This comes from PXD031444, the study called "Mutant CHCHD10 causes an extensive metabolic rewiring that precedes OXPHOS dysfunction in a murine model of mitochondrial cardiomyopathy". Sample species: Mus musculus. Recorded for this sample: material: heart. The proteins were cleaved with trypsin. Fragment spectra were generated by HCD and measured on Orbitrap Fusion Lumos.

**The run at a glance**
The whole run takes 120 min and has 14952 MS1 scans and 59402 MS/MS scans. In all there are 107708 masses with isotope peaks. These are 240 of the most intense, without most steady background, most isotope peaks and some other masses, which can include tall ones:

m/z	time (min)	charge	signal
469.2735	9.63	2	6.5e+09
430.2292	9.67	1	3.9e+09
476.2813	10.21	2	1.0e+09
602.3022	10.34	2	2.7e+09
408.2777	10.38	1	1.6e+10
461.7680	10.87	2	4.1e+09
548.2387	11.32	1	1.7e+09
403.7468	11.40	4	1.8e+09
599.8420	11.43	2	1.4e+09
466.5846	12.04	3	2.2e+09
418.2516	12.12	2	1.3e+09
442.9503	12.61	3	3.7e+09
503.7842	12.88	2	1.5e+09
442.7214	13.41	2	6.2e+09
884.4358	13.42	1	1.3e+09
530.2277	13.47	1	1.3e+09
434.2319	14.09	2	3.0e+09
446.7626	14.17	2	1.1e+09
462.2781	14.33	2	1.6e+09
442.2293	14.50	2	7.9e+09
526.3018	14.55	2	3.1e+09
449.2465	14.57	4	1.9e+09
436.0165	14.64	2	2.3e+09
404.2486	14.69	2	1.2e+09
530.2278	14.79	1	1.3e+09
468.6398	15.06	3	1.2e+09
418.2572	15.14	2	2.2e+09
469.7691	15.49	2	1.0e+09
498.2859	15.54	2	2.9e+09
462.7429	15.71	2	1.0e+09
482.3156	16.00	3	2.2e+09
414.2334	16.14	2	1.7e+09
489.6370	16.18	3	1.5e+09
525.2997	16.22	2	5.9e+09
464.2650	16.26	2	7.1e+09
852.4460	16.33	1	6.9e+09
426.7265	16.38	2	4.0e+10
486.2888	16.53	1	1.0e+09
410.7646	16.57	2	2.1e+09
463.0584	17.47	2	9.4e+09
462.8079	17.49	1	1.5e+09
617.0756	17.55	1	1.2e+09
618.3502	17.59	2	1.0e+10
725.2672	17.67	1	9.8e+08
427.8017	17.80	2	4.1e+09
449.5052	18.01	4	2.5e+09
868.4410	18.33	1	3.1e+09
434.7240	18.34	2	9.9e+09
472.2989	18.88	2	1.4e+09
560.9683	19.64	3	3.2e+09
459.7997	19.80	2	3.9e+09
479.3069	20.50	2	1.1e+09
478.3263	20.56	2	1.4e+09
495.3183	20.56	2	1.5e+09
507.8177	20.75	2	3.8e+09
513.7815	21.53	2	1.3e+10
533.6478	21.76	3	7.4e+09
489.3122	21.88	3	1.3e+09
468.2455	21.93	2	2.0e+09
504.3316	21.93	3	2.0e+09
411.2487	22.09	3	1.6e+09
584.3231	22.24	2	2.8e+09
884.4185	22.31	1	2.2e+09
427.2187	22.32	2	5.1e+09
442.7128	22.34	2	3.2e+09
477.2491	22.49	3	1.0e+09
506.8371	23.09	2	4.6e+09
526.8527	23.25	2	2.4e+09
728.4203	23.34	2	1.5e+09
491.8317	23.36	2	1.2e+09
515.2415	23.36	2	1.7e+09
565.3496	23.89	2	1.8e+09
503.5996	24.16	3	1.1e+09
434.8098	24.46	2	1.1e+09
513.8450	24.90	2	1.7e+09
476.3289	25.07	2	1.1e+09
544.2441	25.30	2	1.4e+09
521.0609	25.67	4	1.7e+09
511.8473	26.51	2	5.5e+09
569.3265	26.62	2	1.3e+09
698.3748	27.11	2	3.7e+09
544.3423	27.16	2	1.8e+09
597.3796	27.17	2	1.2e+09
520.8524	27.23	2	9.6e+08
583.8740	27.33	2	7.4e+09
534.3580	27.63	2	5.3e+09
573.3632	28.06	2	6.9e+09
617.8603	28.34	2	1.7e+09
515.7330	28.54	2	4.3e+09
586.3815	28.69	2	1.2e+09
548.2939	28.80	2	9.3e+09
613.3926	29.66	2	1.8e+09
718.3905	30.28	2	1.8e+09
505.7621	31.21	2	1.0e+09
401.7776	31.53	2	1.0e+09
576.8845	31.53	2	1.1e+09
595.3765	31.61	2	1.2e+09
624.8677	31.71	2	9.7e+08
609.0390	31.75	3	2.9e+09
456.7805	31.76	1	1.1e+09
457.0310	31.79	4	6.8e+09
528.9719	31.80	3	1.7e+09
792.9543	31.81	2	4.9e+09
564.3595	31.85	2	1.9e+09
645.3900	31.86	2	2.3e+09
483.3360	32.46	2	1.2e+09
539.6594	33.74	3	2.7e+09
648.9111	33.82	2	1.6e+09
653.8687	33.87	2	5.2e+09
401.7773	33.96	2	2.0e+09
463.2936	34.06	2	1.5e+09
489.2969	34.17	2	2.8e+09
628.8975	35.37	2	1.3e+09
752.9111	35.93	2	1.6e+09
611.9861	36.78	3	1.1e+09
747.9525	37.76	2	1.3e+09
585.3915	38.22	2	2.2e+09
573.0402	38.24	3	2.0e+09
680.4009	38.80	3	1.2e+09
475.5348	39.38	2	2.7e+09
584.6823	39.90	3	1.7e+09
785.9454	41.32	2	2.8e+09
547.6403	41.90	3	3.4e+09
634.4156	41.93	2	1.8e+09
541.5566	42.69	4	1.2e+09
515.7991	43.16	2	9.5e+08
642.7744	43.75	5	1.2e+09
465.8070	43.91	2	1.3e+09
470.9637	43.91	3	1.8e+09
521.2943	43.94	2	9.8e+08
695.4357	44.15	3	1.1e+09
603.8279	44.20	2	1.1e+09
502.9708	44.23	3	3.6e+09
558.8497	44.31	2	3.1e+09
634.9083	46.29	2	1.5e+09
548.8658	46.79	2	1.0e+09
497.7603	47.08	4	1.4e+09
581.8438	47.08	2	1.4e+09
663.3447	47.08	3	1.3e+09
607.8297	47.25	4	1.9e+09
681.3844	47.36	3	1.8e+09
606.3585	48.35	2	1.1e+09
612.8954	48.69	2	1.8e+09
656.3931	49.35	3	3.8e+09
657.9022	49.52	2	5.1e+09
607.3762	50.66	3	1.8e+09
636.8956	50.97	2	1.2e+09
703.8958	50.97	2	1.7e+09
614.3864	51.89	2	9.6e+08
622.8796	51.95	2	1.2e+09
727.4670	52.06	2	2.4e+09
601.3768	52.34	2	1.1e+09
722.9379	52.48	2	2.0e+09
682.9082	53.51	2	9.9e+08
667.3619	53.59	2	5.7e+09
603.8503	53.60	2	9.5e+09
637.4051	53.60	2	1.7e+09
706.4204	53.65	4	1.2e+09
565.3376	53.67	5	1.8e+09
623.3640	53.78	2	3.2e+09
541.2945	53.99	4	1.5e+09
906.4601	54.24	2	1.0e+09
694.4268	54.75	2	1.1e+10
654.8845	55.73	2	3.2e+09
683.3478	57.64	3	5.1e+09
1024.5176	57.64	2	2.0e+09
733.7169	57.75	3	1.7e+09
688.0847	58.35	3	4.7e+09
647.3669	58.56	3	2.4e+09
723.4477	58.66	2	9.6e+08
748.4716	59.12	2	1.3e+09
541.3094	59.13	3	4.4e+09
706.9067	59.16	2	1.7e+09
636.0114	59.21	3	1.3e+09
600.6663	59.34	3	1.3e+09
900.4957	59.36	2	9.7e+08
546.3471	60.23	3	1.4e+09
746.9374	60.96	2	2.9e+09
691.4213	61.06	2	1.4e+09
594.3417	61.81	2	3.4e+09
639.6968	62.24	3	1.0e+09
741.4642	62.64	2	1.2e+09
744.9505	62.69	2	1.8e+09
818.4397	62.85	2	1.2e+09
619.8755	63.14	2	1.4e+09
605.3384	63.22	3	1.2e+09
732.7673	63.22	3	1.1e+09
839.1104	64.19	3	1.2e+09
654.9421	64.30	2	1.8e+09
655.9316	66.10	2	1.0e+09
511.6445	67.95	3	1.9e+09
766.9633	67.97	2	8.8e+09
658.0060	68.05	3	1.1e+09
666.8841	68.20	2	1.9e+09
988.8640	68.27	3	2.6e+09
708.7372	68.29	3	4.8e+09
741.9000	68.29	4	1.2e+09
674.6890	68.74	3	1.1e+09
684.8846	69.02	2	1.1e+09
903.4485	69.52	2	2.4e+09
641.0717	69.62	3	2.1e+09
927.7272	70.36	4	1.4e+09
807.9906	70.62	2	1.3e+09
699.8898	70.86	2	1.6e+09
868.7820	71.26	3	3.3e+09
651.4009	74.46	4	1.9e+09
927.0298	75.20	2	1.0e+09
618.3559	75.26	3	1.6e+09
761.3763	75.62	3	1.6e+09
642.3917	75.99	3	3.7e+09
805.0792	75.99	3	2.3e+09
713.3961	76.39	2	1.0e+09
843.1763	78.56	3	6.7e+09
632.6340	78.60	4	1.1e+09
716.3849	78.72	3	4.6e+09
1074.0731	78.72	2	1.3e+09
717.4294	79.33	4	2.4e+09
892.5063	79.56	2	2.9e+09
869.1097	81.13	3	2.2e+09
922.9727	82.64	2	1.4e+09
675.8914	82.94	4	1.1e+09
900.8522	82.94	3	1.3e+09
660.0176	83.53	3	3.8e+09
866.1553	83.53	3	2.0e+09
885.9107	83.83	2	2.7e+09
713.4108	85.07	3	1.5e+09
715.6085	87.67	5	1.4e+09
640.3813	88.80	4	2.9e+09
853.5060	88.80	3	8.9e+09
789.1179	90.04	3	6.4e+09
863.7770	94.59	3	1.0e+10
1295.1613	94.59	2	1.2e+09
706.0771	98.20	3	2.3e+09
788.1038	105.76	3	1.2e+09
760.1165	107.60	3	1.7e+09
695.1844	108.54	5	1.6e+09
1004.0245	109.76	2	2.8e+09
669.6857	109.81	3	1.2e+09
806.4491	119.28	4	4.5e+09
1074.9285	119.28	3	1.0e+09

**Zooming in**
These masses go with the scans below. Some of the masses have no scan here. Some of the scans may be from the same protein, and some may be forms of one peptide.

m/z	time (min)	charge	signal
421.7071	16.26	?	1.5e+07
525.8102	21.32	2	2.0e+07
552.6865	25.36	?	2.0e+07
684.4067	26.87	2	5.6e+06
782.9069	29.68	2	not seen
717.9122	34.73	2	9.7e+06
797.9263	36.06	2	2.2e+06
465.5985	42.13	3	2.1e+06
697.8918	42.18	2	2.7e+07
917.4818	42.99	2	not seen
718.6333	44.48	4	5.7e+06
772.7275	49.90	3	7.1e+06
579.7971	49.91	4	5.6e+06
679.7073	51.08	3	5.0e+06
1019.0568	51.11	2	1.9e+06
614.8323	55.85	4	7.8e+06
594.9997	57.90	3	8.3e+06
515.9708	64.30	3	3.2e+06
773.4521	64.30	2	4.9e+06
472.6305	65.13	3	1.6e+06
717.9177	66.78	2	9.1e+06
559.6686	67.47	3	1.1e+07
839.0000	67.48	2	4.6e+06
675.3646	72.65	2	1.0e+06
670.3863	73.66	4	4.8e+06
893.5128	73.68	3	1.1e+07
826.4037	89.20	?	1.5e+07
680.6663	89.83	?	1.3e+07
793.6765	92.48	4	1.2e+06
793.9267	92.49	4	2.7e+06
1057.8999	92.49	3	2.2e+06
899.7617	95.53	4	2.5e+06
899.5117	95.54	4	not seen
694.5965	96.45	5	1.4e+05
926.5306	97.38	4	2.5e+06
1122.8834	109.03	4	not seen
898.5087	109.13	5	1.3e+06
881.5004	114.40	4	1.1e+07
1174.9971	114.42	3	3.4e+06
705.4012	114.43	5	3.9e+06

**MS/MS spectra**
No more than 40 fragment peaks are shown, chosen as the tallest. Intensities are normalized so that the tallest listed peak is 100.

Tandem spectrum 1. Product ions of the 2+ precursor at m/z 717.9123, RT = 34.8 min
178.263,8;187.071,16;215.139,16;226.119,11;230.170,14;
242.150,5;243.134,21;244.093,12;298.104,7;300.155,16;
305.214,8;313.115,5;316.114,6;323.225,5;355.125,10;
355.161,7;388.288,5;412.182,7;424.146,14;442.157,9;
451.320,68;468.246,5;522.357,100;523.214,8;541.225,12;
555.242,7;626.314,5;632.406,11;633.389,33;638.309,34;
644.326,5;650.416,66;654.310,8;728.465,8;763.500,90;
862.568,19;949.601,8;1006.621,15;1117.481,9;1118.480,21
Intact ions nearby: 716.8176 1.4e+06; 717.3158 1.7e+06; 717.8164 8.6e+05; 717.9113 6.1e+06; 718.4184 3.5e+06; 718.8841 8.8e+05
Ion assignments: 451.320 (y1+ +K(tmtpro)); 522.357 (y2+ +A); 650.416 (y3+ +Q); 763.500 (y4+ +L); 862.568 (y5+ +V); 949.601 (y6+ +S); 1006.621 (y7+ +G); 243.134 (b2+ +IE); 300.155 (b3+ +G); 632.406 (y3-H2O+); 633.389 (y3-NH3+); 555.242 (b6-H2O+); 654.310 (b7-H2O+); 215.139 (a2+); 187.071 (int. EG); 242.150 (int. LQ); 244.093 (int. GEG); 298.104 (int. EGE-H2O); 316.114 (int. EGE); 305.214 (tag ion)
Best hit: IEGEGSVLQAK(tmtpro) - secure
Protein: Major vault protein (Mvp, Q9EQK5)

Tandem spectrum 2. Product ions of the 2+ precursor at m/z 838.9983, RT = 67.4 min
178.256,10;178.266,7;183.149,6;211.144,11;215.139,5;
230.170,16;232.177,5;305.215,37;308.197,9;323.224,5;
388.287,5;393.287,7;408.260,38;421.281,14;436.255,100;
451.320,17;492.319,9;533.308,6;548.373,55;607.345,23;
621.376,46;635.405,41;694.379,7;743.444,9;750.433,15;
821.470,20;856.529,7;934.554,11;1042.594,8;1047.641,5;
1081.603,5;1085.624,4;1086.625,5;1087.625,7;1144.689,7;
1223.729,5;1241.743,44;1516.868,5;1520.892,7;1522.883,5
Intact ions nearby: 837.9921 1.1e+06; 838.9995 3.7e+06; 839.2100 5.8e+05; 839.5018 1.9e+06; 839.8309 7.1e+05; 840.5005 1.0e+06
Ion assignments: 451.320 (y1+ +K(tmtpro)); 548.373 (y2+ +P); 635.405 (y3+ +S); 750.433 (y4+ +D); 821.470 (y5+ +A); 934.554 (y6+ +I); 1047.641 (y7+ +L); 1144.689 (y8+ +P); 1241.743 (y9+ +P); 621.376 (y9++); 436.255 (b1+ +(tmtpro)-M); 533.308 (b2+ +P); 743.444 (b4+ +PL); 856.529 (b5+ +I); 1042.594 (b7+ +AD); 1223.729 (y9-H2O+); 408.260 (a1+); 183.149 (int. PL-CO); 211.144 (int. PL); 308.197 (int. PPL); 421.281 (int. PPLI); 492.319 (int. PPLIA); 607.345 (int. PPLIAD); 305.215 (tag ion)
Best hit: (tmtpro)-MPPLIADSPK(tmtpro) - secure
Protein: 5'-AMP-activated protein kinase catalytic subunit alpha-2 (Prkaa2, Q8BRK8)

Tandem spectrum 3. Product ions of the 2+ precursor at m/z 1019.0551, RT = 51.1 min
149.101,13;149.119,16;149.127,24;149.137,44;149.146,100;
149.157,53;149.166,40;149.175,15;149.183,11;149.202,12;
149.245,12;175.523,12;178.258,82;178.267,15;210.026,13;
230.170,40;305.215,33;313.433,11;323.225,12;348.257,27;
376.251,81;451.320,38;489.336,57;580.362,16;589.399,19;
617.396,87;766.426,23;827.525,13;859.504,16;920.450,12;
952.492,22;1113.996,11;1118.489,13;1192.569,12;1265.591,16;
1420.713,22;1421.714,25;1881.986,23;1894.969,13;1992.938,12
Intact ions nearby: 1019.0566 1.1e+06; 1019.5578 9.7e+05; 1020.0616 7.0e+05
Ion assignments: 451.320 (y1+ +K(tmtpro)); 580.362 (y2+ +E); 766.426 (y4+ +GE); 952.492 (y6+ +GE); 1420.713 (y10+); 376.251 (b1+ +(tmtpro)-A); 489.336 (b2+ +L); 617.396 (b3+ +Q); 827.525 (b5+ +PL); 1192.569 (y8-H2O+); 348.257 (a1+); 589.399 (a3+); 305.215 (tag ion); 1421.714 (y10+ isotope)
Best hit: (tmtpro)-ALQPLEEGEGEEK(tmtpro) - secure
Protein: Major vault protein (Mvp, Q9EQK5)

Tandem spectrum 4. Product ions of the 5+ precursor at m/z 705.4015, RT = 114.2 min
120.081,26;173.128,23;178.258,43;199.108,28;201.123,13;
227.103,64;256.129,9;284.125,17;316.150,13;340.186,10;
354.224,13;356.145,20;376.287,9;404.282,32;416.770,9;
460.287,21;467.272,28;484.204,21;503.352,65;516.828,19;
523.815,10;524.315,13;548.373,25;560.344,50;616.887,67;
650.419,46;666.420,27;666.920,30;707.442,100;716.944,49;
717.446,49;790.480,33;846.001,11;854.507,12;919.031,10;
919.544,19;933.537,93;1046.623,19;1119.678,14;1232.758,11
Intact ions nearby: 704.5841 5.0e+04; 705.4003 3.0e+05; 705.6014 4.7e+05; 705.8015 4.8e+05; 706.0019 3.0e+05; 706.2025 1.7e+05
Ion assignments: 548.373 (y2+ +PK(tmtpro)); 416.770 (y5++ +AGR); 460.287 (y6++ +S); 516.828 (y7++ +L); 1119.678 (y8+ +S); 560.344 (y8++); 1232.758 (y9+ +L); 616.887 (y9++); 666.420 (y10++ +V); 716.944 (y11++ +T); 790.480 (y12++ +F); 854.507 (y13++ +Q); 919.031 (y14++ +E); 404.282 (b1+ +(tmtpro)-V); 503.352 (b2+ +V); 650.419 (b3+ +F); 707.442 (b4+ +G); 933.537 (b6+ +PE); 1046.623 (b7+ +L); 846.001 (y13-NH3++); 376.287 (a1+); 173.128 (int. SL-CO); 199.108 (int. PE-CO); 201.123 (int. SL); 227.103 (int. PE); 284.125 (int. GPE); 316.150 (int. SLD); 340.186 (int. PEL); 356.145 (int. PEE); 484.204 (int. PEEQ); 120.081 (imm(F)); 666.920 (y10++ isotope); 717.446 (y11++ isotope)
Best hit: (tmtpro)-VVFGPELVSLDPEEQFTVLSLSAGRPK(tmtpro) - secure
Protein: Major vault protein (Mvp, Q9EQK5)

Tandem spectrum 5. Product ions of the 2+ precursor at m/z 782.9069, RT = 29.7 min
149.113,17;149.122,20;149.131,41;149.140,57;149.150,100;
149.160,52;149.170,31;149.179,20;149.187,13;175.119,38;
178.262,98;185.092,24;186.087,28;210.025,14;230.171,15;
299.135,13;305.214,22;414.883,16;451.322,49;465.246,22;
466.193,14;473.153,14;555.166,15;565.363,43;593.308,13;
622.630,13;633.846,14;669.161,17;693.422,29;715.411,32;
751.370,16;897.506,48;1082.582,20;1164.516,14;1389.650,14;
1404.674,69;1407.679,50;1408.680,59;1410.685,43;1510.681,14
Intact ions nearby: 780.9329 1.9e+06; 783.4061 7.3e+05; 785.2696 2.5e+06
Ion assignments: 451.322 (y1+ +K(tmtpro)); 565.363 (y2+ +N); 693.422 (y3+ +Q); 897.506 (y5+ +GF); 1082.582 (y7+ +GQ); 633.846 (y9++ +PS); 185.092 (b2+ +(ac)-AA); 299.135 (b3+ +N); 466.193 (b5-NH3+); 305.214 (tag ion)
Best hit: (ac)-AANPSGQGFQNK(tmtpro) - probable
Protein: SOSS complex subunit C (Inip, Q3TXT3)

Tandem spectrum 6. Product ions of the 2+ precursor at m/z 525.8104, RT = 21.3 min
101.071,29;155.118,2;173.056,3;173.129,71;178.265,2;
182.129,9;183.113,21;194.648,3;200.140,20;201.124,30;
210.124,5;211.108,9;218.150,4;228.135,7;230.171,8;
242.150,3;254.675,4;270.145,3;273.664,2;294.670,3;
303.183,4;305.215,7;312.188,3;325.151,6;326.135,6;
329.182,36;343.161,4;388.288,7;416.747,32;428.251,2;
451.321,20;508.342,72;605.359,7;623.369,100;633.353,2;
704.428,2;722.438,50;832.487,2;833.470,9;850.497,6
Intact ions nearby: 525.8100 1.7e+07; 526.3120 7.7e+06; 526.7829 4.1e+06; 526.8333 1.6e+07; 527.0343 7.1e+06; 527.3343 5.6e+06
Ion assignments: 451.321 (y1+ +K(tmtpro)); 508.342 (y2+ +G); 623.369 (y3+ +D); 722.438 (y4+ +V); 850.497 (y5+ +Q); 201.124 (b2+ +SI); 329.182 (b3+ +Q); 428.251 (b4+ +V); 605.359 (y3-H2O+); 704.428 (y4-H2O+); 832.487 (y5-H2O+); 833.470 (y5-NH3+); 416.747 (y5-H2O++); 183.113 (b2-H2O+); 173.129 (a2+); 173.056 (int. DG); 200.140 (int. QV-CO); 228.135 (int. QV); 242.150 (int. IQ); 343.161 (int. QVD); 101.071 (imm(Q)); 305.215 (tag ion)
Best hit: SIQVDGK(tmtpro) - probable or SLQVDGK(tmtpro) - outside chance
Mass alone cannot separate the I and L versions.
Protein: Ras-related protein Rab-11B (Rab11b, P46638) (or a close relative)

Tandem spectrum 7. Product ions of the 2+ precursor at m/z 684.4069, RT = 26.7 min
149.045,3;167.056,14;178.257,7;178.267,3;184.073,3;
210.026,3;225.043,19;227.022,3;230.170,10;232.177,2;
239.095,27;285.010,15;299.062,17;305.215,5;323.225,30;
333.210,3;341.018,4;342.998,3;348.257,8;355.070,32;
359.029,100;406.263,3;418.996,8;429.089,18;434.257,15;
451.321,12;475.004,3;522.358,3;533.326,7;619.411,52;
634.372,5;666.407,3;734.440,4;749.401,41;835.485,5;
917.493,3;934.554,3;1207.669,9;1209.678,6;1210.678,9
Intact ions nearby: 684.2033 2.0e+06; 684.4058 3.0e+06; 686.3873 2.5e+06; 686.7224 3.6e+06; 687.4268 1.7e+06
Ion assignments: 451.321 (y1+ +K(tmtpro)); 522.358 (y2+ +A); 619.411 (y3+ +P); 734.440 (y4+ +D); 835.485 (y5+ +T); 934.554 (y6+ +V); 434.257 (b1+ +(tmtpro)-E); 533.326 (b2+ +V); 634.372 (b3+ +T); 749.401 (b4+ +D); 917.493 (b6+ +PA); 406.263 (a1+); 305.215 (tag ion)
Best hit: (tmtpro)-EVTDPAK(tmtpro) - secure
Protein: Alpha-2-HS-glycoprotein (Ahsg, P29699)

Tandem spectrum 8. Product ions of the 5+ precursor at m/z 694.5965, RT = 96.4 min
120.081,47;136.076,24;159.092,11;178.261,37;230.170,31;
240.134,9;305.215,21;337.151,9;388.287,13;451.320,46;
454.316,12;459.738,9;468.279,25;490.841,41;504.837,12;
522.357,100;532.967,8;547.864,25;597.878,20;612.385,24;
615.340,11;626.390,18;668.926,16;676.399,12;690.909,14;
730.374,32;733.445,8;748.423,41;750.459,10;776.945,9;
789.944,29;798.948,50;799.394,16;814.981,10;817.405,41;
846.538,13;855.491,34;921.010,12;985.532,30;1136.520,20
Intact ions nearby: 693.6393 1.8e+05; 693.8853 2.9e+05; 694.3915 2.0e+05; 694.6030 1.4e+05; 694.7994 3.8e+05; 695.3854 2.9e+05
Ion assignments: nothing assigned
Best hit: unidentified

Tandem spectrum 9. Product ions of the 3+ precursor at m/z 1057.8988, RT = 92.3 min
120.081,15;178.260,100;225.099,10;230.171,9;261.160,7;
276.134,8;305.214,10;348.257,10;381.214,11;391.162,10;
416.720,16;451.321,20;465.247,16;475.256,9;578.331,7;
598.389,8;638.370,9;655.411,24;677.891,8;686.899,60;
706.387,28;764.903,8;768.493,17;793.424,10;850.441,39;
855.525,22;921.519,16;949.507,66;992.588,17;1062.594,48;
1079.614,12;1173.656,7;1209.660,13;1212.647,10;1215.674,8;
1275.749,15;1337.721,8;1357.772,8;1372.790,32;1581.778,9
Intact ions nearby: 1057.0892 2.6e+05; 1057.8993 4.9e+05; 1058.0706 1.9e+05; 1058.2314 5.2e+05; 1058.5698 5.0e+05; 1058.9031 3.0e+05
Ion assignments: 451.321 (y1+ +K(tmtpro)); 598.389 (y2+ +F); 655.411 (y3+ +G); 768.493 (y4+ +L); 855.525 (y5+ +S); 992.588 (y6+ +H); 1079.614 (y7+ +S); 1275.749 (y9+ +PV); 638.370 (y9++); 1372.790 (y10+ +P); 686.899 (y10++); 465.247 (b1+ +(tmtpro)-C(cam)); 578.331 (b2+ +L); 706.387 (b3+ +Q); 793.424 (b4+ +S); 850.441 (b5+ +G); 949.507 (b6+ +V); 1062.594 (b7+ +L); 1209.660 (b8+ +F); 1337.721 (b9+ +Q); 1581.778 (b11+ +DE); 677.891 (y10-H2O++); 921.519 (a6+); 225.099 (int. SH); 261.160 (int. LF); 276.134 (int. FQ); 381.214 (int. PPVS); 391.162 (int. FQD); 120.081 (imm(F)); 305.214 (tag ion)
Best hit: (tmtpro)-C(cam)LQSGVLFQDEAFPPVSHSLGFK(tmtpro) - secure
Protein: Calpain-1 catalytic subunit (Capn1, O35350)

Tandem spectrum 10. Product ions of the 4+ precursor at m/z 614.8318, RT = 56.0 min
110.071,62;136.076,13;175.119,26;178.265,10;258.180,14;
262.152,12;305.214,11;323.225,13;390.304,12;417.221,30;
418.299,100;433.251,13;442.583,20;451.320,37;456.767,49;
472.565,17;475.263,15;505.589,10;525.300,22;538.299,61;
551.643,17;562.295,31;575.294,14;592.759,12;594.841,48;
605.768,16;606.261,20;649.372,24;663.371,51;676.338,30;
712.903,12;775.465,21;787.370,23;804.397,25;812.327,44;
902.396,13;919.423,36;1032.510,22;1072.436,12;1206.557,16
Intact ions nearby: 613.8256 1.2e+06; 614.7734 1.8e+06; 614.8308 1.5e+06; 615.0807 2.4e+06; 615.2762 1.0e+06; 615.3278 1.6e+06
Ion assignments: 175.119 (y1+ +R); 262.152 (y2+ +S); 475.263 (y4+ +NV); 562.295 (y5+ +S); 676.338 (y6+ +N); 804.397 (y7+ +Q); 919.423 (y8+ +D); 1032.510 (y9+ +L); 418.299 (b1+ +(tmtpro)-I); 775.465 (b4+ +PPY); 456.767 (b5++ +H); 538.299 (b6++ +Y); 594.841 (b7++ +I); 663.371 (b8++ +H); 442.583 (b8+++); 712.903 (b9++ +V); 551.643 (b11+++ +LD); 787.370 (y7-NH3+); 902.396 (y8-NH3+); 390.304 (a1+); 110.071 (imm(H)); 136.076 (imm(Y)); 305.214 (tag ion)
Best hit: (tmtpro)-IPPYHYIHVLDQNSNVSR - secure
Protein: Major vault protein (Mvp, Q9EQK5)

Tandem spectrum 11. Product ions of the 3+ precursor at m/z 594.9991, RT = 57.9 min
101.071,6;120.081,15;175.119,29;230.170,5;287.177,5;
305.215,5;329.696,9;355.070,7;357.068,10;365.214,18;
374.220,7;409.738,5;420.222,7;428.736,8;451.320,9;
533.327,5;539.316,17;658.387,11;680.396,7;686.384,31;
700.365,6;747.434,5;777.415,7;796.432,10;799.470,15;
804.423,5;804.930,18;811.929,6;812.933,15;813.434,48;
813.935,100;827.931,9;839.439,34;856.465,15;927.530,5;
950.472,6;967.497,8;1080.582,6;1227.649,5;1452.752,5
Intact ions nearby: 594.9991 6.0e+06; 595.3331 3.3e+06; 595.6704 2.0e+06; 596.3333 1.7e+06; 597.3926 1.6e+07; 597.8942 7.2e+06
Ion assignments: 175.119 (y1+ +R); 287.177 (y4++ +RLE); 856.465 (y7+ +PGE); 428.736 (y7++); 539.316 (b2+ +(tmtpro)-SF); 686.384 (b3+ +F); 799.470 (b4+ +L); 927.530 (b5+ +Q); 839.439 (y7-NH3+); 420.222 (y7-NH3++); 967.497 (y8-NH3+); 1080.582 (y9-NH3+); 1227.649 (y10-NH3+); 796.432 (b11-NH3++); 658.387 (a3+); 101.071 (imm(Q)); 120.081 (imm(F)); 305.215 (tag ion)
Best hit: (tmtpro)-SFFLQPGERLER - secure
Protein: Major vault protein (Mvp, Q9EQK5)

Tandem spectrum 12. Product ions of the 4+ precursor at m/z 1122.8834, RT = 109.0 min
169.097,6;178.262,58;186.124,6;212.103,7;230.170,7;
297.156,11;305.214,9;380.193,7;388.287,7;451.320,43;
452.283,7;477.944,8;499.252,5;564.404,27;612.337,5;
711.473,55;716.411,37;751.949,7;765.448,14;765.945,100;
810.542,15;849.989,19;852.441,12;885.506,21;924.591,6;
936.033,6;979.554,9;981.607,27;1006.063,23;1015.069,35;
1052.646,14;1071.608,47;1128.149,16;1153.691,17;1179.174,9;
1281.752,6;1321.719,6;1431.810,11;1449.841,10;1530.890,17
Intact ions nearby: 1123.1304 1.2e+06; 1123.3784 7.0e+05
Ion assignments: 451.320 (y1+ +K(tmtpro)); 564.404 (y2+ +L); 711.473 (y3+ +F); 810.542 (y4+ +V); 924.591 (y5+ +N); 981.607 (y6+ +G); 1052.646 (y7+ +A); 1153.691 (y8+ +T); 1281.752 (y9+ +Q); 1449.841 (y11+ +PA); 452.283 (b1+ +(tmtpro)-F); 852.441 (b5+); 1431.810 (b7+ +FK(tmtpro)); 716.411 (b7++); 1530.890 (b8+ +V); 765.945 (b8++); 849.989 (b10++ +PA); 885.506 (b11++ +A); 936.033 (b12++ +T); 979.554 (b13++ +S); 1015.069 (b14++ +A); 1071.608 (b15++ +I); 1128.149 (b16++ +I); 1321.719 (b20++); 1006.063 (b14-H2O++); 169.097 (int. PA); 212.103 (int. NP); 297.156 (int. PAQ); 499.252 (int. PAATSA); 305.214 (tag ion)
Best hit: (tmtpro)-FAAEEFK(tmtpro)VPAATSAIITNDGIGINPAQTAGNVFLK(tmtpro) - secure
Protein: Ubiquitin-fold modifier 1 (Ufm1, P61961)

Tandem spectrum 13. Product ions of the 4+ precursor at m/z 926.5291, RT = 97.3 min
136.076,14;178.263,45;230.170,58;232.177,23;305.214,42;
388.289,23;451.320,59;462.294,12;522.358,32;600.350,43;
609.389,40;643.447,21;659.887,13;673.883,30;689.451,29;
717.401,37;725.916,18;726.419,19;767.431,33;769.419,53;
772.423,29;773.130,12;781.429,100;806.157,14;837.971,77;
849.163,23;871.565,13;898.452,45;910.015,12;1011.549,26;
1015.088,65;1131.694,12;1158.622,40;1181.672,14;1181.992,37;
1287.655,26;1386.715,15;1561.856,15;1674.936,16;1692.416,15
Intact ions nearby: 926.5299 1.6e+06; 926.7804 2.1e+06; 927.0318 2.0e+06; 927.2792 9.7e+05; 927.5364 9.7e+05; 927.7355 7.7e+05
Ion assignments: 451.320 (y1+ +K(tmtpro)); 522.358 (y2+ +A); 609.389 (y3+ +S); 769.419 (y4+ +C(cam)); 1011.549 (y6+ +LE); 1158.622 (y7+ +F); 1287.655 (y8+ +E); 1386.715 (y9+ +V); 910.015 (y10++ +K(tmtpro)); 1015.088 (y12++ +PL); 462.294 (b3++ +(tmtpro)-GK(tmtpro)E); 600.350 (b5++ +FE); 673.883 (b6++ +F); 717.401 (b7++ +S); 1561.856 (b8+ +Q); 781.429 (b8++); 1674.936 (b9+ +L); 837.971 (b9++); 773.130 (b12+++ +PLK(tmtpro)); 806.157 (b13+++ +V); 849.163 (b14+++ +E); 1181.672 (b5-H2O+); 772.423 (b8-H2O++); 643.447 (int. PLK(tmtpro)); 305.214 (tag ion)
Best hit: (tmtpro)-GK(tmtpro)EFEFSQLPLK(tmtpro)VEFLEC(cam)SAK(tmtpro) - secure
Protein: Signal recognition particle receptor subunit beta (Srprb, P47758)

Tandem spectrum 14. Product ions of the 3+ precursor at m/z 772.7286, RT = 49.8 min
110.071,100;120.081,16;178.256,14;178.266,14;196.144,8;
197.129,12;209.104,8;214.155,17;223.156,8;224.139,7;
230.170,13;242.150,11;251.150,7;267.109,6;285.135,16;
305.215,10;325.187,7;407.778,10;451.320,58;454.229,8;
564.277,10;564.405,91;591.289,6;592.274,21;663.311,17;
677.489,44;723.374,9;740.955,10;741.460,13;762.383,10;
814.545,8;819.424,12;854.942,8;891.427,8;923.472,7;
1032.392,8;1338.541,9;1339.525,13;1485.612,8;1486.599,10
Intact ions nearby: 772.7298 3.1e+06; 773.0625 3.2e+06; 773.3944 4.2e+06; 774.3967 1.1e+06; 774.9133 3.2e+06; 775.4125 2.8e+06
Ion assignments: 451.320 (y1+ +K(tmtpro)); 564.405 (y2+ +L); 677.489 (y3+ +I); 814.545 (y4+ +H); 407.778 (y4++); 242.150 (b2+ +QL); 224.139 (b2-H2O+); 325.187 (b3-H2O+); 454.229 (b4-H2O+); 591.289 (b5-H2O+); 592.274 (b5-NH3+); 663.311 (b6-NH3+); 762.383 (b7-NH3+); 891.427 (b8-NH3+); 1338.541 (b12-NH3+); 214.155 (a2+); 209.104 (int. HA); 223.156 (int. HI-CO); 251.150 (int. HI); 267.109 (int. EH); 285.135 (int. FH); 110.071 (imm(H)); 120.081 (imm(F)); 305.215 (tag ion)
Best hit: QLTEHAVEGDC(cam)DFHILK(tmtpro) - probable
Protein: Alpha-2-HS-glycoprotein (Ahsg, P29699)

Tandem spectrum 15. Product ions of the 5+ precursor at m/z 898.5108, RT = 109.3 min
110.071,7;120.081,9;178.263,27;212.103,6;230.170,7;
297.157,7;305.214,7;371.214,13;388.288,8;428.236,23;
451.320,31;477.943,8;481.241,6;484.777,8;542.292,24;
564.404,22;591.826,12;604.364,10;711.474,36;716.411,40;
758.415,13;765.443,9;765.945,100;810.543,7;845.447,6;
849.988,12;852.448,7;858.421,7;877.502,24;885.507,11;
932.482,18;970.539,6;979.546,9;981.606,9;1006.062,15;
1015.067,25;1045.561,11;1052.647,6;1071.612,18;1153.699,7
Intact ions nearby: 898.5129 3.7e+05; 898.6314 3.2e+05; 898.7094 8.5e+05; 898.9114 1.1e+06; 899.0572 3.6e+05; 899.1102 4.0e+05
The same neutral mass as scan 12, in a different charge state and at about the same time. Recurring here: that scan's b15++, y1+, y2+, y3+, y4+, y6+, y7+ and y8+.
Ion assignments: 451.320 (y1+ +K(tmtpro)); 564.404 (y2+ +L); 711.474 (y3+ +F); 810.543 (y4+ +V); 981.606 (y6+ +GN); 1052.647 (y7+ +A); 1153.699 (y8+ +T); 852.448 (b5+); 716.411 (b7++ +FK(tmtpro)); 765.945 (b8++ +V); 849.988 (b10++ +PA); 885.507 (b11++ +A); 979.546 (b13++ +TS); 1015.067 (b14++ +A); 1071.612 (b15++ +I); 970.539 (b13-H2O++); 1006.062 (b14-H2O++); 212.103 (int. NP); 297.157 (int. PAQ); 120.081 (imm(F)); 305.214 (tag ion)
Best hit: (tmtpro)-FAAEEFK(tmtpro)VPAATSAIITNDGIGINPAQTAGNVFLK(tmtpro) - probable
Protein: Ubiquitin-fold modifier 1 (Ufm1, P61961)

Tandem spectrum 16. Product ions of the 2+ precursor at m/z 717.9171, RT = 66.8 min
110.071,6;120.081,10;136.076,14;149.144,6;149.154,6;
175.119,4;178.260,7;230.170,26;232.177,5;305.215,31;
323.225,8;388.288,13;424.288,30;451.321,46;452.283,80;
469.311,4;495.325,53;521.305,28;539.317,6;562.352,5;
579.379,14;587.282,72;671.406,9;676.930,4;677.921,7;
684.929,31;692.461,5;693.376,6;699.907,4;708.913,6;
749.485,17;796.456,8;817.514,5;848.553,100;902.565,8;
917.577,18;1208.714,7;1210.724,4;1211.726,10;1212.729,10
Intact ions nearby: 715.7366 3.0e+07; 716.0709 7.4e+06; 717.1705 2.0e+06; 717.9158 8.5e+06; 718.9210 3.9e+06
Ion assignments: nothing assigned
Best hit: no confident match

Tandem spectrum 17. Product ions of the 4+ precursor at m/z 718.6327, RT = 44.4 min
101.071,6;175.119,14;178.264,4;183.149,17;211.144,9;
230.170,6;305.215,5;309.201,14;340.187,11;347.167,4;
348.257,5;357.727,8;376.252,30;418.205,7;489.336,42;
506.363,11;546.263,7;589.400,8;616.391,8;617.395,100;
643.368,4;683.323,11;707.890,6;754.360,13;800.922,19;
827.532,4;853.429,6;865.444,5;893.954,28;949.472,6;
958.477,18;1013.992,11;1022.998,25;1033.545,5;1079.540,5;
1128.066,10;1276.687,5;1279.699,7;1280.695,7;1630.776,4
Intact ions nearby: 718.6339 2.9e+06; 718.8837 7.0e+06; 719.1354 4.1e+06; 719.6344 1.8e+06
Against scan 3, the neutral mass is about 834.41 Da heavier. The peaks in common include that scan's b1+, b2+, b3+ and b5+.
Ion assignments: 175.119 (y1+ +R); 347.167 (y3+ +GD); 418.205 (y4+ +A); 546.263 (y5+ +Q); 683.323 (y6+ +H); 754.360 (y7+ +A); 853.429 (y8+ +V); 643.368 (y9++ +K(tmtpro)); 707.890 (y10++ +E); 800.922 (y12++ +GE); 865.444 (y13++ +E); 893.954 (y14++ +G); 958.477 (y15++ +E); 1022.998 (y16++ +E); 1079.540 (y17++ +L); 1128.066 (y18++ +P); 376.252 (b1+ +(tmtpro)-A); 489.336 (b2+ +L); 617.395 (b3+ +Q); 827.532 (b5+ +PL); 949.472 (y15-H2O++); 1013.992 (y16-H2O++); 348.257 (a1+); 589.400 (a3+); 183.149 (int. PL-CO); 211.144 (int. PL); 340.187 (int. PLE); 101.071 (imm(Q)); 305.215 (tag ion)
Best hit: (tmtpro)-ALQPLEEGEGEEK(tmtpro)VAHQAGDR - secure
Protein: Major vault protein (Mvp, Q9EQK5)

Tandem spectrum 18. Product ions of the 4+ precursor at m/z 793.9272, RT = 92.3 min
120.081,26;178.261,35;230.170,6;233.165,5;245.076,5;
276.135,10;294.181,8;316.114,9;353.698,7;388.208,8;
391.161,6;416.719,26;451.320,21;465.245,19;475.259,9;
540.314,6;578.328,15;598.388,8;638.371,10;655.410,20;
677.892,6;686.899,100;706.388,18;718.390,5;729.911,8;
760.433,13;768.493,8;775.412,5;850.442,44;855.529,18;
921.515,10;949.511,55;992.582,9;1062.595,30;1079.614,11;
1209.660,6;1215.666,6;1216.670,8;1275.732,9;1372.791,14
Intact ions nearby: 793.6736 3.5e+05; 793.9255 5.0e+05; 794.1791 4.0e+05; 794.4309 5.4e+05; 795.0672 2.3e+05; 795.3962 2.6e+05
Ion assignments: 451.320 (y1+ +K(tmtpro)); 598.388 (y2+ +F); 655.410 (y3+ +G); 768.493 (y4+ +L); 855.529 (y5+ +S); 992.582 (y6+ +H); 1079.614 (y7+ +S); 540.314 (y7++); 1275.732 (y9+ +PV); 638.371 (y9++); 1372.791 (y10+ +P); 686.899 (y10++); 760.433 (y11++ +F); 465.245 (b1+ +(tmtpro)-C(cam)); 578.328 (b2+ +L); 706.388 (b3+ +Q); 850.442 (b5+ +SG); 949.511 (b6+ +V); 1062.595 (b7+ +L); 1209.660 (b8+ +F); 677.892 (y10-H2O++); 775.412 (b4-H2O+); 921.515 (a6+); 245.076 (int. DE); 276.135 (int. FQ); 294.181 (int. PPV); 316.114 (int. DEA); 391.161 (int. FQD); 120.081 (imm(F))
Best hit: (tmtpro)-C(cam)LQSGVLFQDEAFPPVSHSLGFK(tmtpro) via the M+1 peak - secure
Protein: Calpain-1 catalytic subunit (Capn1, O35350)

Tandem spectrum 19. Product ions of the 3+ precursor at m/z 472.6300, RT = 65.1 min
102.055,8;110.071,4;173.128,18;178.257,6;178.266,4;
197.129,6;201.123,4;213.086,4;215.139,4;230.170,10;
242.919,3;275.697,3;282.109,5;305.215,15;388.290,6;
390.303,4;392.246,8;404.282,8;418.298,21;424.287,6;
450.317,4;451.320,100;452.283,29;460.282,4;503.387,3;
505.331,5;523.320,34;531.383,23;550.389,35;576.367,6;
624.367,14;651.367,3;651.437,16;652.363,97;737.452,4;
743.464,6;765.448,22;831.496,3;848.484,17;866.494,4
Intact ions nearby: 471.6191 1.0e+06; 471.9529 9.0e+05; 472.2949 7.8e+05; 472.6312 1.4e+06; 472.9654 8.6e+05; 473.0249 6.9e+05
Ion assignments: 451.320 (y1+ +K(tmtpro)); 550.389 (y2+ +V); 275.697 (y2++); 651.437 (y3+ +T); 452.283 (b1+ +(tmtpro)-F); 523.320 (b2+ +A); 652.363 (b3+ +E); 765.448 (b4+ +L); 866.494 (b5+ +T); 848.484 (b5-H2O+); 424.287 (a1+); 624.367 (a3+); 737.452 (a4+); 173.128 (int. TV-CO); 197.129 (int. LT-H2O); 201.123 (int. TV); 215.139 (int. LT); 102.055 (imm(E)); 305.215 (tag ion)
Best hit: (tmtpro)-FAELTVK(tmtpro) - secure
Protein: Mitochondrial 10-formyltetrahydrofolate dehydrogenase (Aldh1l2, Q8K009)

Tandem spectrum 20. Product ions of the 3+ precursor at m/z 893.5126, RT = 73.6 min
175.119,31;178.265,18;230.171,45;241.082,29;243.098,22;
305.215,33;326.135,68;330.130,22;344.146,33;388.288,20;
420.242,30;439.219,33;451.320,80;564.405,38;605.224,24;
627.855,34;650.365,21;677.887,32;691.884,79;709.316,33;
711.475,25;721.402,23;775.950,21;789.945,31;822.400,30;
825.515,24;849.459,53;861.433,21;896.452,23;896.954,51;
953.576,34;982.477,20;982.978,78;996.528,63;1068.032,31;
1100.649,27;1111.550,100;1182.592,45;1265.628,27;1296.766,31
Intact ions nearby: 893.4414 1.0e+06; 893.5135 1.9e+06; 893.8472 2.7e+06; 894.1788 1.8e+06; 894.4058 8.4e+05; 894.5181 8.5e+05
Ion assignments: 451.320 (y1+ +K(tmtpro)); 564.405 (y2+ +I); 711.475 (y3+ +F); 825.515 (y4+ +N); 953.576 (y6+ +GA); 1100.649 (y7+ +F); 1296.766 (y9+ +PV); 420.242 (b1+ +(tmtpro)-D); 709.316 (b3+ +C(cam)E); 822.400 (b4+ +I); 627.855 (b5++ +K(tmtpro)); 691.884 (b6++ +Q); 789.945 (b8++ +PV); 305.215 (tag ion)
Best hit: (tmtpro)-DC(cam)EIK(tmtpro)QPVFGANFIK(tmtpro) - secure
Protein: WW domain-binding protein 2 (Wbp2, P97765)

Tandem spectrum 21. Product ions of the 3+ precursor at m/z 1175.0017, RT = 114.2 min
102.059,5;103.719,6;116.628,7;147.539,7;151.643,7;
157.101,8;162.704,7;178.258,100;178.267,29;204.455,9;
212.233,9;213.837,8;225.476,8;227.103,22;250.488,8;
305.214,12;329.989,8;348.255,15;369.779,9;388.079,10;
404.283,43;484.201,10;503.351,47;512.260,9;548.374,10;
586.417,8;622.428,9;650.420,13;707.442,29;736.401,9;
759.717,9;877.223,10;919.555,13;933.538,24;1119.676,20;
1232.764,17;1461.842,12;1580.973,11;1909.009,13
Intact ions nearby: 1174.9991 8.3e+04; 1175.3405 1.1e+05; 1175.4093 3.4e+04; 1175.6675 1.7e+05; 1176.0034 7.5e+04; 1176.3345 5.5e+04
Same neutral mass as scan 4, at another charge and at about the same time. The peaks in common include that scan's b1+, b2+, b3+, b4+, b6+, y2+, y8+ and y9+.
Ion assignments: 548.374 (y2+ +PK(tmtpro)); 1119.676 (y8+); 1232.764 (y9+ +L); 404.283 (b1+ +(tmtpro)-V); 503.351 (b2+ +V); 650.420 (b3+ +F); 707.442 (b4+ +G); 933.538 (b6+ +PE); 622.428 (a3+); 484.201 (int. PEEQ); 305.214 (tag ion)
Best hit: (tmtpro)-VVFGPELVSLDPEEQFTVLSLSAGRPK(tmtpro) - probable
Protein: Major vault protein (Mvp, Q9EQK5)

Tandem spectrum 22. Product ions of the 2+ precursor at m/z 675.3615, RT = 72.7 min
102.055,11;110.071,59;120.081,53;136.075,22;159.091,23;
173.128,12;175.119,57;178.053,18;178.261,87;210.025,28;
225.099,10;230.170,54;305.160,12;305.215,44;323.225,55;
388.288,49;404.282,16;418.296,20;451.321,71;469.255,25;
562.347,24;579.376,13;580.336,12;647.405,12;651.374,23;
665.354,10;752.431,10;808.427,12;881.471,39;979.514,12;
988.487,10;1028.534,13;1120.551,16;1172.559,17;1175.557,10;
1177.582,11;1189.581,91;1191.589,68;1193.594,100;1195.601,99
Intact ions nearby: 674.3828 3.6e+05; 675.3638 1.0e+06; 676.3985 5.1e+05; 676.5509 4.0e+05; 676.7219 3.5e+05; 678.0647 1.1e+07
Ion assignments: 175.119 (y1+ +R); 469.255 (y3+ +FF); 988.487 (y8+); 580.336 (b3+ +(tmtpro)-GFA); 651.374 (b4+ +A); 752.431 (b5+ +T); 881.471 (b6+ +E); 1028.534 (b7+ +F); 305.160 (y2-NH3+); 102.055 (imm(E)); 120.081 (imm(F)); 305.215 (tag ion)
Best hit: (tmtpro)-GFAATEFFR - secure
Protein: MKIAA4127 protein (Bltp3a, Q570Z6)

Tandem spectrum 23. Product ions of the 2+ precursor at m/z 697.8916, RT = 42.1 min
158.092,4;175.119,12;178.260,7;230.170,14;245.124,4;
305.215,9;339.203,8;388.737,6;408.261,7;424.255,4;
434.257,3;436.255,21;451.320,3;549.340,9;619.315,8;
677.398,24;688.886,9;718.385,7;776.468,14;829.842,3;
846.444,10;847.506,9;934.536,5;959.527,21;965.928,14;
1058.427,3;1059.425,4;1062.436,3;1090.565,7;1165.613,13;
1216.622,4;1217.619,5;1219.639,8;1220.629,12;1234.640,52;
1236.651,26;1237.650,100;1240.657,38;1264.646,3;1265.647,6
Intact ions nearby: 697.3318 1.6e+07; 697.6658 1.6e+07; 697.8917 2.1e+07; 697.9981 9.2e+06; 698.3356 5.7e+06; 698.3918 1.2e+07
Ion assignments: 175.119 (y1+ +R); 619.315 (y6+); 718.385 (y7+ +V); 846.444 (y8+ +Q); 959.527 (y9+ +L); 436.255 (b1+ +(tmtpro)-M); 549.340 (b2+ +L); 677.398 (b3+ +Q); 776.468 (b4+ +V); 847.506 (b5+ +A); 934.536 (b6+ +S); 158.092 (y1-NH3+); 245.124 (y2-NH3+); 408.261 (a1+); 688.886 (precursor-H2O++); 305.215 (tag ion)
Best hit: (tmtpro)-MLQVASQASR - secure
Protein: WW domain-binding protein 2 (Wbp2, P97765)

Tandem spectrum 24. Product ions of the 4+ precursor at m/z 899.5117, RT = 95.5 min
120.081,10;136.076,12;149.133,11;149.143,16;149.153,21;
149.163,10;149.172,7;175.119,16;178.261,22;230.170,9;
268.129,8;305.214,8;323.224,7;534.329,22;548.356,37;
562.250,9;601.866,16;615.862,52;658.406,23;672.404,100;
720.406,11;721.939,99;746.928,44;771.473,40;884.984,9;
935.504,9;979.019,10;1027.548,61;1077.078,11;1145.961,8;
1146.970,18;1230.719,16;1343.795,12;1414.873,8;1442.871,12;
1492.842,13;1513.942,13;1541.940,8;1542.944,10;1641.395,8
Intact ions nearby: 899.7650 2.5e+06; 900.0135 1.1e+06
Ion assignments: 175.119 (y1+ +R); 548.356 (y4+ +FLL); 720.406 (y6+ +GD); 1492.842 (y10+); 746.928 (y10++); 884.984 (y12++ +FE); 935.504 (y13++ +T); 979.019 (y14++ +S); 1027.548 (y15++ +P); 1077.078 (y16++ +V); 534.329 (b7++); 1230.719 (b8+ +Y); 615.862 (b8++); 1343.795 (b9+ +I); 672.404 (b9++); 1442.871 (b10+ +V); 721.939 (b10++); 1541.940 (b11+ +V); 771.473 (b11++); 1414.873 (a10+); 1513.942 (a11+); 562.250 (int. PSTFE); 120.081 (imm(F)); 136.076 (imm(Y)); 305.214 (tag ion); 1542.944 (b11+ isotope)
Best hit: (tmtpro)-IRLPPGEYIVVPSTFEPNK(tmtpro)EGDFLLR - probable
Protein: Calpain-1 catalytic subunit (Capn1, O35350)

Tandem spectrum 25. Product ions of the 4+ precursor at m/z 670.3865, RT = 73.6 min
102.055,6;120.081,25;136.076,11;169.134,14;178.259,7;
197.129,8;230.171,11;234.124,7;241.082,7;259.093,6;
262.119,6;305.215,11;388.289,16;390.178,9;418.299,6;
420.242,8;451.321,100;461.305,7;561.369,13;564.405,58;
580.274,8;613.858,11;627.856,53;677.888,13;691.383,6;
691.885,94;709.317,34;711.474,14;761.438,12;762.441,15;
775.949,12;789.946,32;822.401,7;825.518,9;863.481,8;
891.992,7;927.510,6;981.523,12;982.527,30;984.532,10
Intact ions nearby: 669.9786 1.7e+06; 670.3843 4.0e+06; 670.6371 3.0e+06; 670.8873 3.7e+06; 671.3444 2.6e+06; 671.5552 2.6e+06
The same neutral mass as scan 20, at another charge and at about the same time. Shared peaks include that scan's b4+, b5++, b6++, b8++, y1+, y2+, y3+ and y4+.
Ion assignments: 451.321 (y1+ +K(tmtpro)); 564.405 (y2+ +I); 711.474 (y3+ +F); 825.518 (y4+ +N); 420.242 (b1+ +(tmtpro)-D); 580.274 (b2+ +C(cam)); 709.317 (b3+ +E); 822.401 (b4+ +I); 627.856 (b5++ +K(tmtpro)); 691.885 (b6++ +Q); 789.946 (b8++ +PV); 863.481 (b9++ +F); 891.992 (b10++ +G); 927.510 (b11++ +A); 984.532 (b12++ +N); 169.134 (int. PV-CO); 197.129 (int. PV); 234.124 (int. NF-CO); 262.119 (int. NF); 390.178 (int. FGAN); 561.369 (int. K(tmtpro)Q); 102.055 (imm(E)); 120.081 (imm(F)); 305.215 (tag ion)
Best hit: (tmtpro)-DC(cam)EIK(tmtpro)QPVFGANFIK(tmtpro) - secure
Protein: WW domain-binding protein 2 (Wbp2, P97765)

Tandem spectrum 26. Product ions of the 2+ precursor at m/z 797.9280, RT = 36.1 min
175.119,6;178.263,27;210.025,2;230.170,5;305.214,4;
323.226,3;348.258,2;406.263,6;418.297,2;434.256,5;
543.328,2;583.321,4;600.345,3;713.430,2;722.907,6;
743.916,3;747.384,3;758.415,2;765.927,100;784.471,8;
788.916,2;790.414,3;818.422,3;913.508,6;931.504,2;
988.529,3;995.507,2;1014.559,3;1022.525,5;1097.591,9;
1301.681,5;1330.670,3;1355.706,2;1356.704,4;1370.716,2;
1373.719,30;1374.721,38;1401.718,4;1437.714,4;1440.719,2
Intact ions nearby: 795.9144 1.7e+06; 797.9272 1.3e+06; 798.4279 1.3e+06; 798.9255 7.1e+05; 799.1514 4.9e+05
Ion assignments: 175.119 (y1+ +R); 543.328 (y5+); 600.345 (y6+ +G); 713.430 (y7+ +L); 784.471 (y8+ +A); 913.508 (y9+ +E); 1014.559 (y10+ +T); 434.256 (b1+ +(tmtpro)-E); 995.507 (b6+); 583.321 (y6-NH3+); 1097.591 (y11-CH4SO+); 747.384 (b4-CH4SO+); 818.422 (b5-CH4SO+); 931.504 (b6-CH4SO+); 988.529 (b7-CH4SO+); 406.263 (a1+); 765.927 (precursor-CH4SO++); 788.916 (precursor-H2O++); 305.214 (tag ion)
Best hit: (tmtpro)-EM(ox)TEALGPGTIR - probable
Protein: Major vault protein (Mvp, Q9EQK5)

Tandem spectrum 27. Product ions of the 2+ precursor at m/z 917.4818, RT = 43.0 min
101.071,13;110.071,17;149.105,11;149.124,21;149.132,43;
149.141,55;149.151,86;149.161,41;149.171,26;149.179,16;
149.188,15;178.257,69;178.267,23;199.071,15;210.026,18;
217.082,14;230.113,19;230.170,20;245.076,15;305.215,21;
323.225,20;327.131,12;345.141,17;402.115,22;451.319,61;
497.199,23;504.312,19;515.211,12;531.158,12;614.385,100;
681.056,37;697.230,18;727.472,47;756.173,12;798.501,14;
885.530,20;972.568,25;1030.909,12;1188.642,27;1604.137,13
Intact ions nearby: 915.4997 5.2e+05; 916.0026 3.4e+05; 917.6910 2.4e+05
Ion assignments: 451.319 (y1+ +K(tmtpro)); 614.385 (y2+ +Y); 727.472 (y3+ +I); 798.501 (y4+ +A); 885.530 (y5+ +S); 972.568 (y6+ +S); 1188.642 (y8+ +TD); 217.082 (b2+ +DT); 345.141 (b3+ +Q); 199.071 (b2-H2O+); 327.131 (b3-H2O+); 515.211 (b5-H2O+); 101.071 (imm(Q)); 305.215 (tag ion)
Best hit: DTQTSITDSSAIYK(tmtpro) - probable
Protein: Signal recognition particle receptor subunit beta (Srprb, P47758)

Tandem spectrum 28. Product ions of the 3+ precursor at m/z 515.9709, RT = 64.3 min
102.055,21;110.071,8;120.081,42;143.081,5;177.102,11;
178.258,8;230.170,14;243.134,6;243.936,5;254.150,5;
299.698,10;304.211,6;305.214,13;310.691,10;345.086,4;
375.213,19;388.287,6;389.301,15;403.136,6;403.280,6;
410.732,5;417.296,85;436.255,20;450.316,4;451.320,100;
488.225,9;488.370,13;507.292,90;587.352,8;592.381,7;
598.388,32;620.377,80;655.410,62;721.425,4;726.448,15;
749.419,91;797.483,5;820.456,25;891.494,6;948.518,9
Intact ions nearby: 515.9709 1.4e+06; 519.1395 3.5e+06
Ion assignments: 451.320 (y1+ +K(tmtpro)); 598.388 (y2+ +F); 299.698 (y2++); 655.410 (y3+ +G); 726.448 (y4+ +A); 797.483 (y5+ +A); 436.255 (b1+ +(tmtpro)-M); 507.292 (b2+ +A); 620.377 (b3+ +I); 749.419 (b4+ +E); 820.456 (b5+ +A); 891.494 (b6+ +A); 948.518 (b7+ +G); 592.381 (a3+); 721.425 (a4+); 143.081 (int. AA); 243.134 (int. IE); 102.055 (imm(E)); 120.081 (imm(F)); 305.214 (tag ion)
Best hit: (tmtpro)-MAIEAAGFK(tmtpro) - secure
Protein: Calpain-1 catalytic subunit (Capn1, O35350)

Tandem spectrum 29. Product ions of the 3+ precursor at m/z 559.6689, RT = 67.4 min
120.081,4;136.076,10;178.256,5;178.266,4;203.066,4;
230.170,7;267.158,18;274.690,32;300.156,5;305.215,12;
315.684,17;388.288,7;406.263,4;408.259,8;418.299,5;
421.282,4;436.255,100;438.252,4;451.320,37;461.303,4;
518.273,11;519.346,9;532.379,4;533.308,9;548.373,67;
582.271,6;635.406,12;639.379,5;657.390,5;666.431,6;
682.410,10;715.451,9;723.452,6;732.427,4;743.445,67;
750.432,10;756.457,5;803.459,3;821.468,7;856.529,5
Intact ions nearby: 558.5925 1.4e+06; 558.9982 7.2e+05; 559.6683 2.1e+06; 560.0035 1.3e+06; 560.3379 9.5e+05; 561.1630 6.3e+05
Same neutral mass as scan 2, in a different charge state and at about the same time. Recurring here: that scan's b2+, b4+, b5+, y1+, y2+, y3+, y4+ and y5+.
Ion assignments: 451.320 (y1+ +K(tmtpro)); 548.373 (y2+ +P); 274.690 (y2++); 635.406 (y3+ +S); 750.432 (y4+ +D); 821.468 (y5+ +A); 436.255 (b1+ +(tmtpro)-M); 533.308 (b2+ +P); 743.445 (b4+ +PL); 856.529 (b5+ +I); 732.427 (y4-H2O+); 803.459 (y5-H2O+); 408.259 (a1+); 715.451 (a4+); 203.066 (int. DS); 300.156 (int. IAD); 421.282 (int. PPLI); 305.215 (tag ion)
Best hit: (tmtpro)-MPPLIADSPK(tmtpro) - secure
Protein: 5'-AMP-activated protein kinase catalytic subunit alpha-2 (Prkaa2, Q8BRK8)

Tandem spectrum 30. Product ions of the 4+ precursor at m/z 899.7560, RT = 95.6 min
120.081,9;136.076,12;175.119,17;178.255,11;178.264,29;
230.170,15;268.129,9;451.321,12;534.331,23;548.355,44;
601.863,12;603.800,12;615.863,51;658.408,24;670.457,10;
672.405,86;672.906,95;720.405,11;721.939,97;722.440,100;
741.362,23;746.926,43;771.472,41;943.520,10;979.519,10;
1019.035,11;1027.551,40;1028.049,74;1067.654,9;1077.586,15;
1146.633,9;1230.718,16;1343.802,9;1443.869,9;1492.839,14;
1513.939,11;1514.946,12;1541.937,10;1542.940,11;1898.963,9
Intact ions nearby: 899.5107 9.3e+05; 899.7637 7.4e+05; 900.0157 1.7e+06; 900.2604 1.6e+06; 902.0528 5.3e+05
Ion assignments: 175.119 (y1+ +R); 548.355 (y4+ +FLL); 720.405 (y6+ +GD); 1492.839 (y10+); 746.926 (y10++); 1027.551 (y15++); 1067.654 (b7+); 534.331 (b7++); 1230.718 (b8+ +Y); 615.863 (b8++); 1343.802 (b9+ +I); 672.405 (b9++); 721.939 (b10++ +V); 1541.937 (b11+ +V); 771.472 (b11++); 1019.035 (y15-NH3++); 670.457 (b3-NH3+); 1513.939 (a11+); 120.081 (imm(F)); 136.076 (imm(Y)); 672.906 (b9++ isotope); 722.440 (b10++ isotope); 1028.049 (y15++ isotope); 1514.946 (a11+ isotope); 1542.940 (b11+ isotope)
Best hit: (tmtpro)-IRLPPGEYIVVPSTFEPNK(tmtpro)EGDFLLR via the M+1 peak - outside chance
Protein: Calpain-1 catalytic subunit (Capn1, O35350), if the peptide is right

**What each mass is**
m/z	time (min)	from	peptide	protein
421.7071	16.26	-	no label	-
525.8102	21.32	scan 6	SIQVDGK(tmtpro)	Rab11b (or a close relative)
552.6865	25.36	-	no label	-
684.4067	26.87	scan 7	(tmtpro)-EVTDPAK(tmtpro)	Ahsg
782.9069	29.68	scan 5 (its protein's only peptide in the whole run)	(ac)-AANPSGQGFQNK(tmtpro)	Inip (rests on one peptide)
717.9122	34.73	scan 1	IEGEGSVLQAK(tmtpro)	Mvp
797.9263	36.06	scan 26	(tmtpro)-EM(ox)TEALGPGTIR	Mvp
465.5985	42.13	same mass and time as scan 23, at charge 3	(tmtpro)-MLQVASQASR	Wbp2
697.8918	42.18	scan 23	(tmtpro)-MLQVASQASR	Wbp2
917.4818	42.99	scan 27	DTQTSITDSSAIYK(tmtpro)	Srprb
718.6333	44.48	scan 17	(tmtpro)-ALQPLEEGEGEEK(tmtpro)VAHQAGDR	Mvp
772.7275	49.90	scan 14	QLTEHAVEGDC(cam)DFHILK(tmtpro)	Ahsg
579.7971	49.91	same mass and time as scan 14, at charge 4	QLTEHAVEGDC(cam)DFHILK(tmtpro)	Ahsg
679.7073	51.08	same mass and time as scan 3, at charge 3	(tmtpro)-ALQPLEEGEGEEK(tmtpro)	Mvp
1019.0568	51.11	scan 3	(tmtpro)-ALQPLEEGEGEEK(tmtpro)	Mvp
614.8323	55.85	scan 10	(tmtpro)-IPPYHYIHVLDQNSNVSR	Mvp
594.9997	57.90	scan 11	(tmtpro)-SFFLQPGERLER	Mvp
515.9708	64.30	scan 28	(tmtpro)-MAIEAAGFK(tmtpro)	Capn1
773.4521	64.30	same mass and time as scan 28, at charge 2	(tmtpro)-MAIEAAGFK(tmtpro)	Capn1
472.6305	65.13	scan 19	(tmtpro)-FAELTVK(tmtpro)	Aldh1l2
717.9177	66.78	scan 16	no label	-
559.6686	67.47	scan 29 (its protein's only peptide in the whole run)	(tmtpro)-MPPLIADSPK(tmtpro)	Prkaa2 (rests on one peptide)
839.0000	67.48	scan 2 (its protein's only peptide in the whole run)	(tmtpro)-MPPLIADSPK(tmtpro)	Prkaa2 (rests on one peptide)
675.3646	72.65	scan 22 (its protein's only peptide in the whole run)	(tmtpro)-GFAATEFFR	Bltp3a (rests on one peptide)
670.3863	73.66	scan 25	(tmtpro)-DC(cam)EIK(tmtpro)QPVFGANFIK(tmtpro)	Wbp2
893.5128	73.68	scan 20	(tmtpro)-DC(cam)EIK(tmtpro)QPVFGANFIK(tmtpro)	Wbp2
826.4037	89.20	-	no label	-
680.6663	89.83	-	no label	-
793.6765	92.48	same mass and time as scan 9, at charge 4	(tmtpro)-C(cam)LQSGVLFQDEAFPPVSHSLGFK(tmtpro)	Capn1
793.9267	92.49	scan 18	(tmtpro)-C(cam)LQSGVLFQDEAFPPVSHSLGFK(tmtpro) via the M+1 peak	Capn1
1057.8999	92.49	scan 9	(tmtpro)-C(cam)LQSGVLFQDEAFPPVSHSLGFK(tmtpro)	Capn1
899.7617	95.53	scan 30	(tmtpro)-IRLPPGEYIVVPSTFEPNK(tmtpro)EGDFLLR via the M+1 peak (only a guess)	Capn1, if the peptide is right
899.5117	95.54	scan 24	(tmtpro)-IRLPPGEYIVVPSTFEPNK(tmtpro)EGDFLLR	Capn1
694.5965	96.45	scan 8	no label	-
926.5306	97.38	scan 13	(tmtpro)-GK(tmtpro)EFEFSQLPLK(tmtpro)VEFLEC(cam)SAK(tmtpro)	Srprb
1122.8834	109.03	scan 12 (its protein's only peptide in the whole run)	(tmtpro)-FAAEEFK(tmtpro)VPAATSAIITNDGIGINPAQTAGNVFLK(tmtpro)	Ufm1 (rests on one peptide)
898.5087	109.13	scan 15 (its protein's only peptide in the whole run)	(tmtpro)-FAAEEFK(tmtpro)VPAATSAIITNDGIGINPAQTAGNVFLK(tmtpro)	Ufm1 (rests on one peptide)
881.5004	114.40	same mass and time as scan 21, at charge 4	(tmtpro)-VVFGPELVSLDPEEQFTVLSLSAGRPK(tmtpro)	Mvp
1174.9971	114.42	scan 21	(tmtpro)-VVFGPELVSLDPEEQFTVLSLSAGRPK(tmtpro)	Mvp
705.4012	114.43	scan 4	(tmtpro)-VVFGPELVSLDPEEQFTVLSLSAGRPK(tmtpro)	Mvp

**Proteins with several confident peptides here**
- Scans 1, 3, 4, 10, 11, 17, 21 and 26: 7 peptides of Major vault protein (Mvp, Q9EQK5). These scans cover residues 10-27, 307-318, 336-356, 480-506, 735-745 and 797-808 of its 861 residues.
- Scans 7 and 14: 2 peptides of Alpha-2-HS-glycoprotein (Ahsg, P29699). These scans cover residues 104-120 and 212-218 of its 345 residues.
- Scans 9, 18, 24 and 28: 3 peptides of Calpain-1 catalytic subunit (Capn1, O35350). These scans cover residues 49-71, 486-511 and 641-649 of its 713 residues. Scan 30 may belong here too.
- Scans 13 and 27: 2 peptides of Signal recognition particle receptor subunit beta (Srprb, P47758). These scans cover residues 89-102 and 227-247 of its 269 residues.
- Scans 20, 23 and 25: 2 peptides of WW domain-binding protein 2 (Wbp2, P97765). These scans cover residues 79-93 and 126-135 of its 261 residues.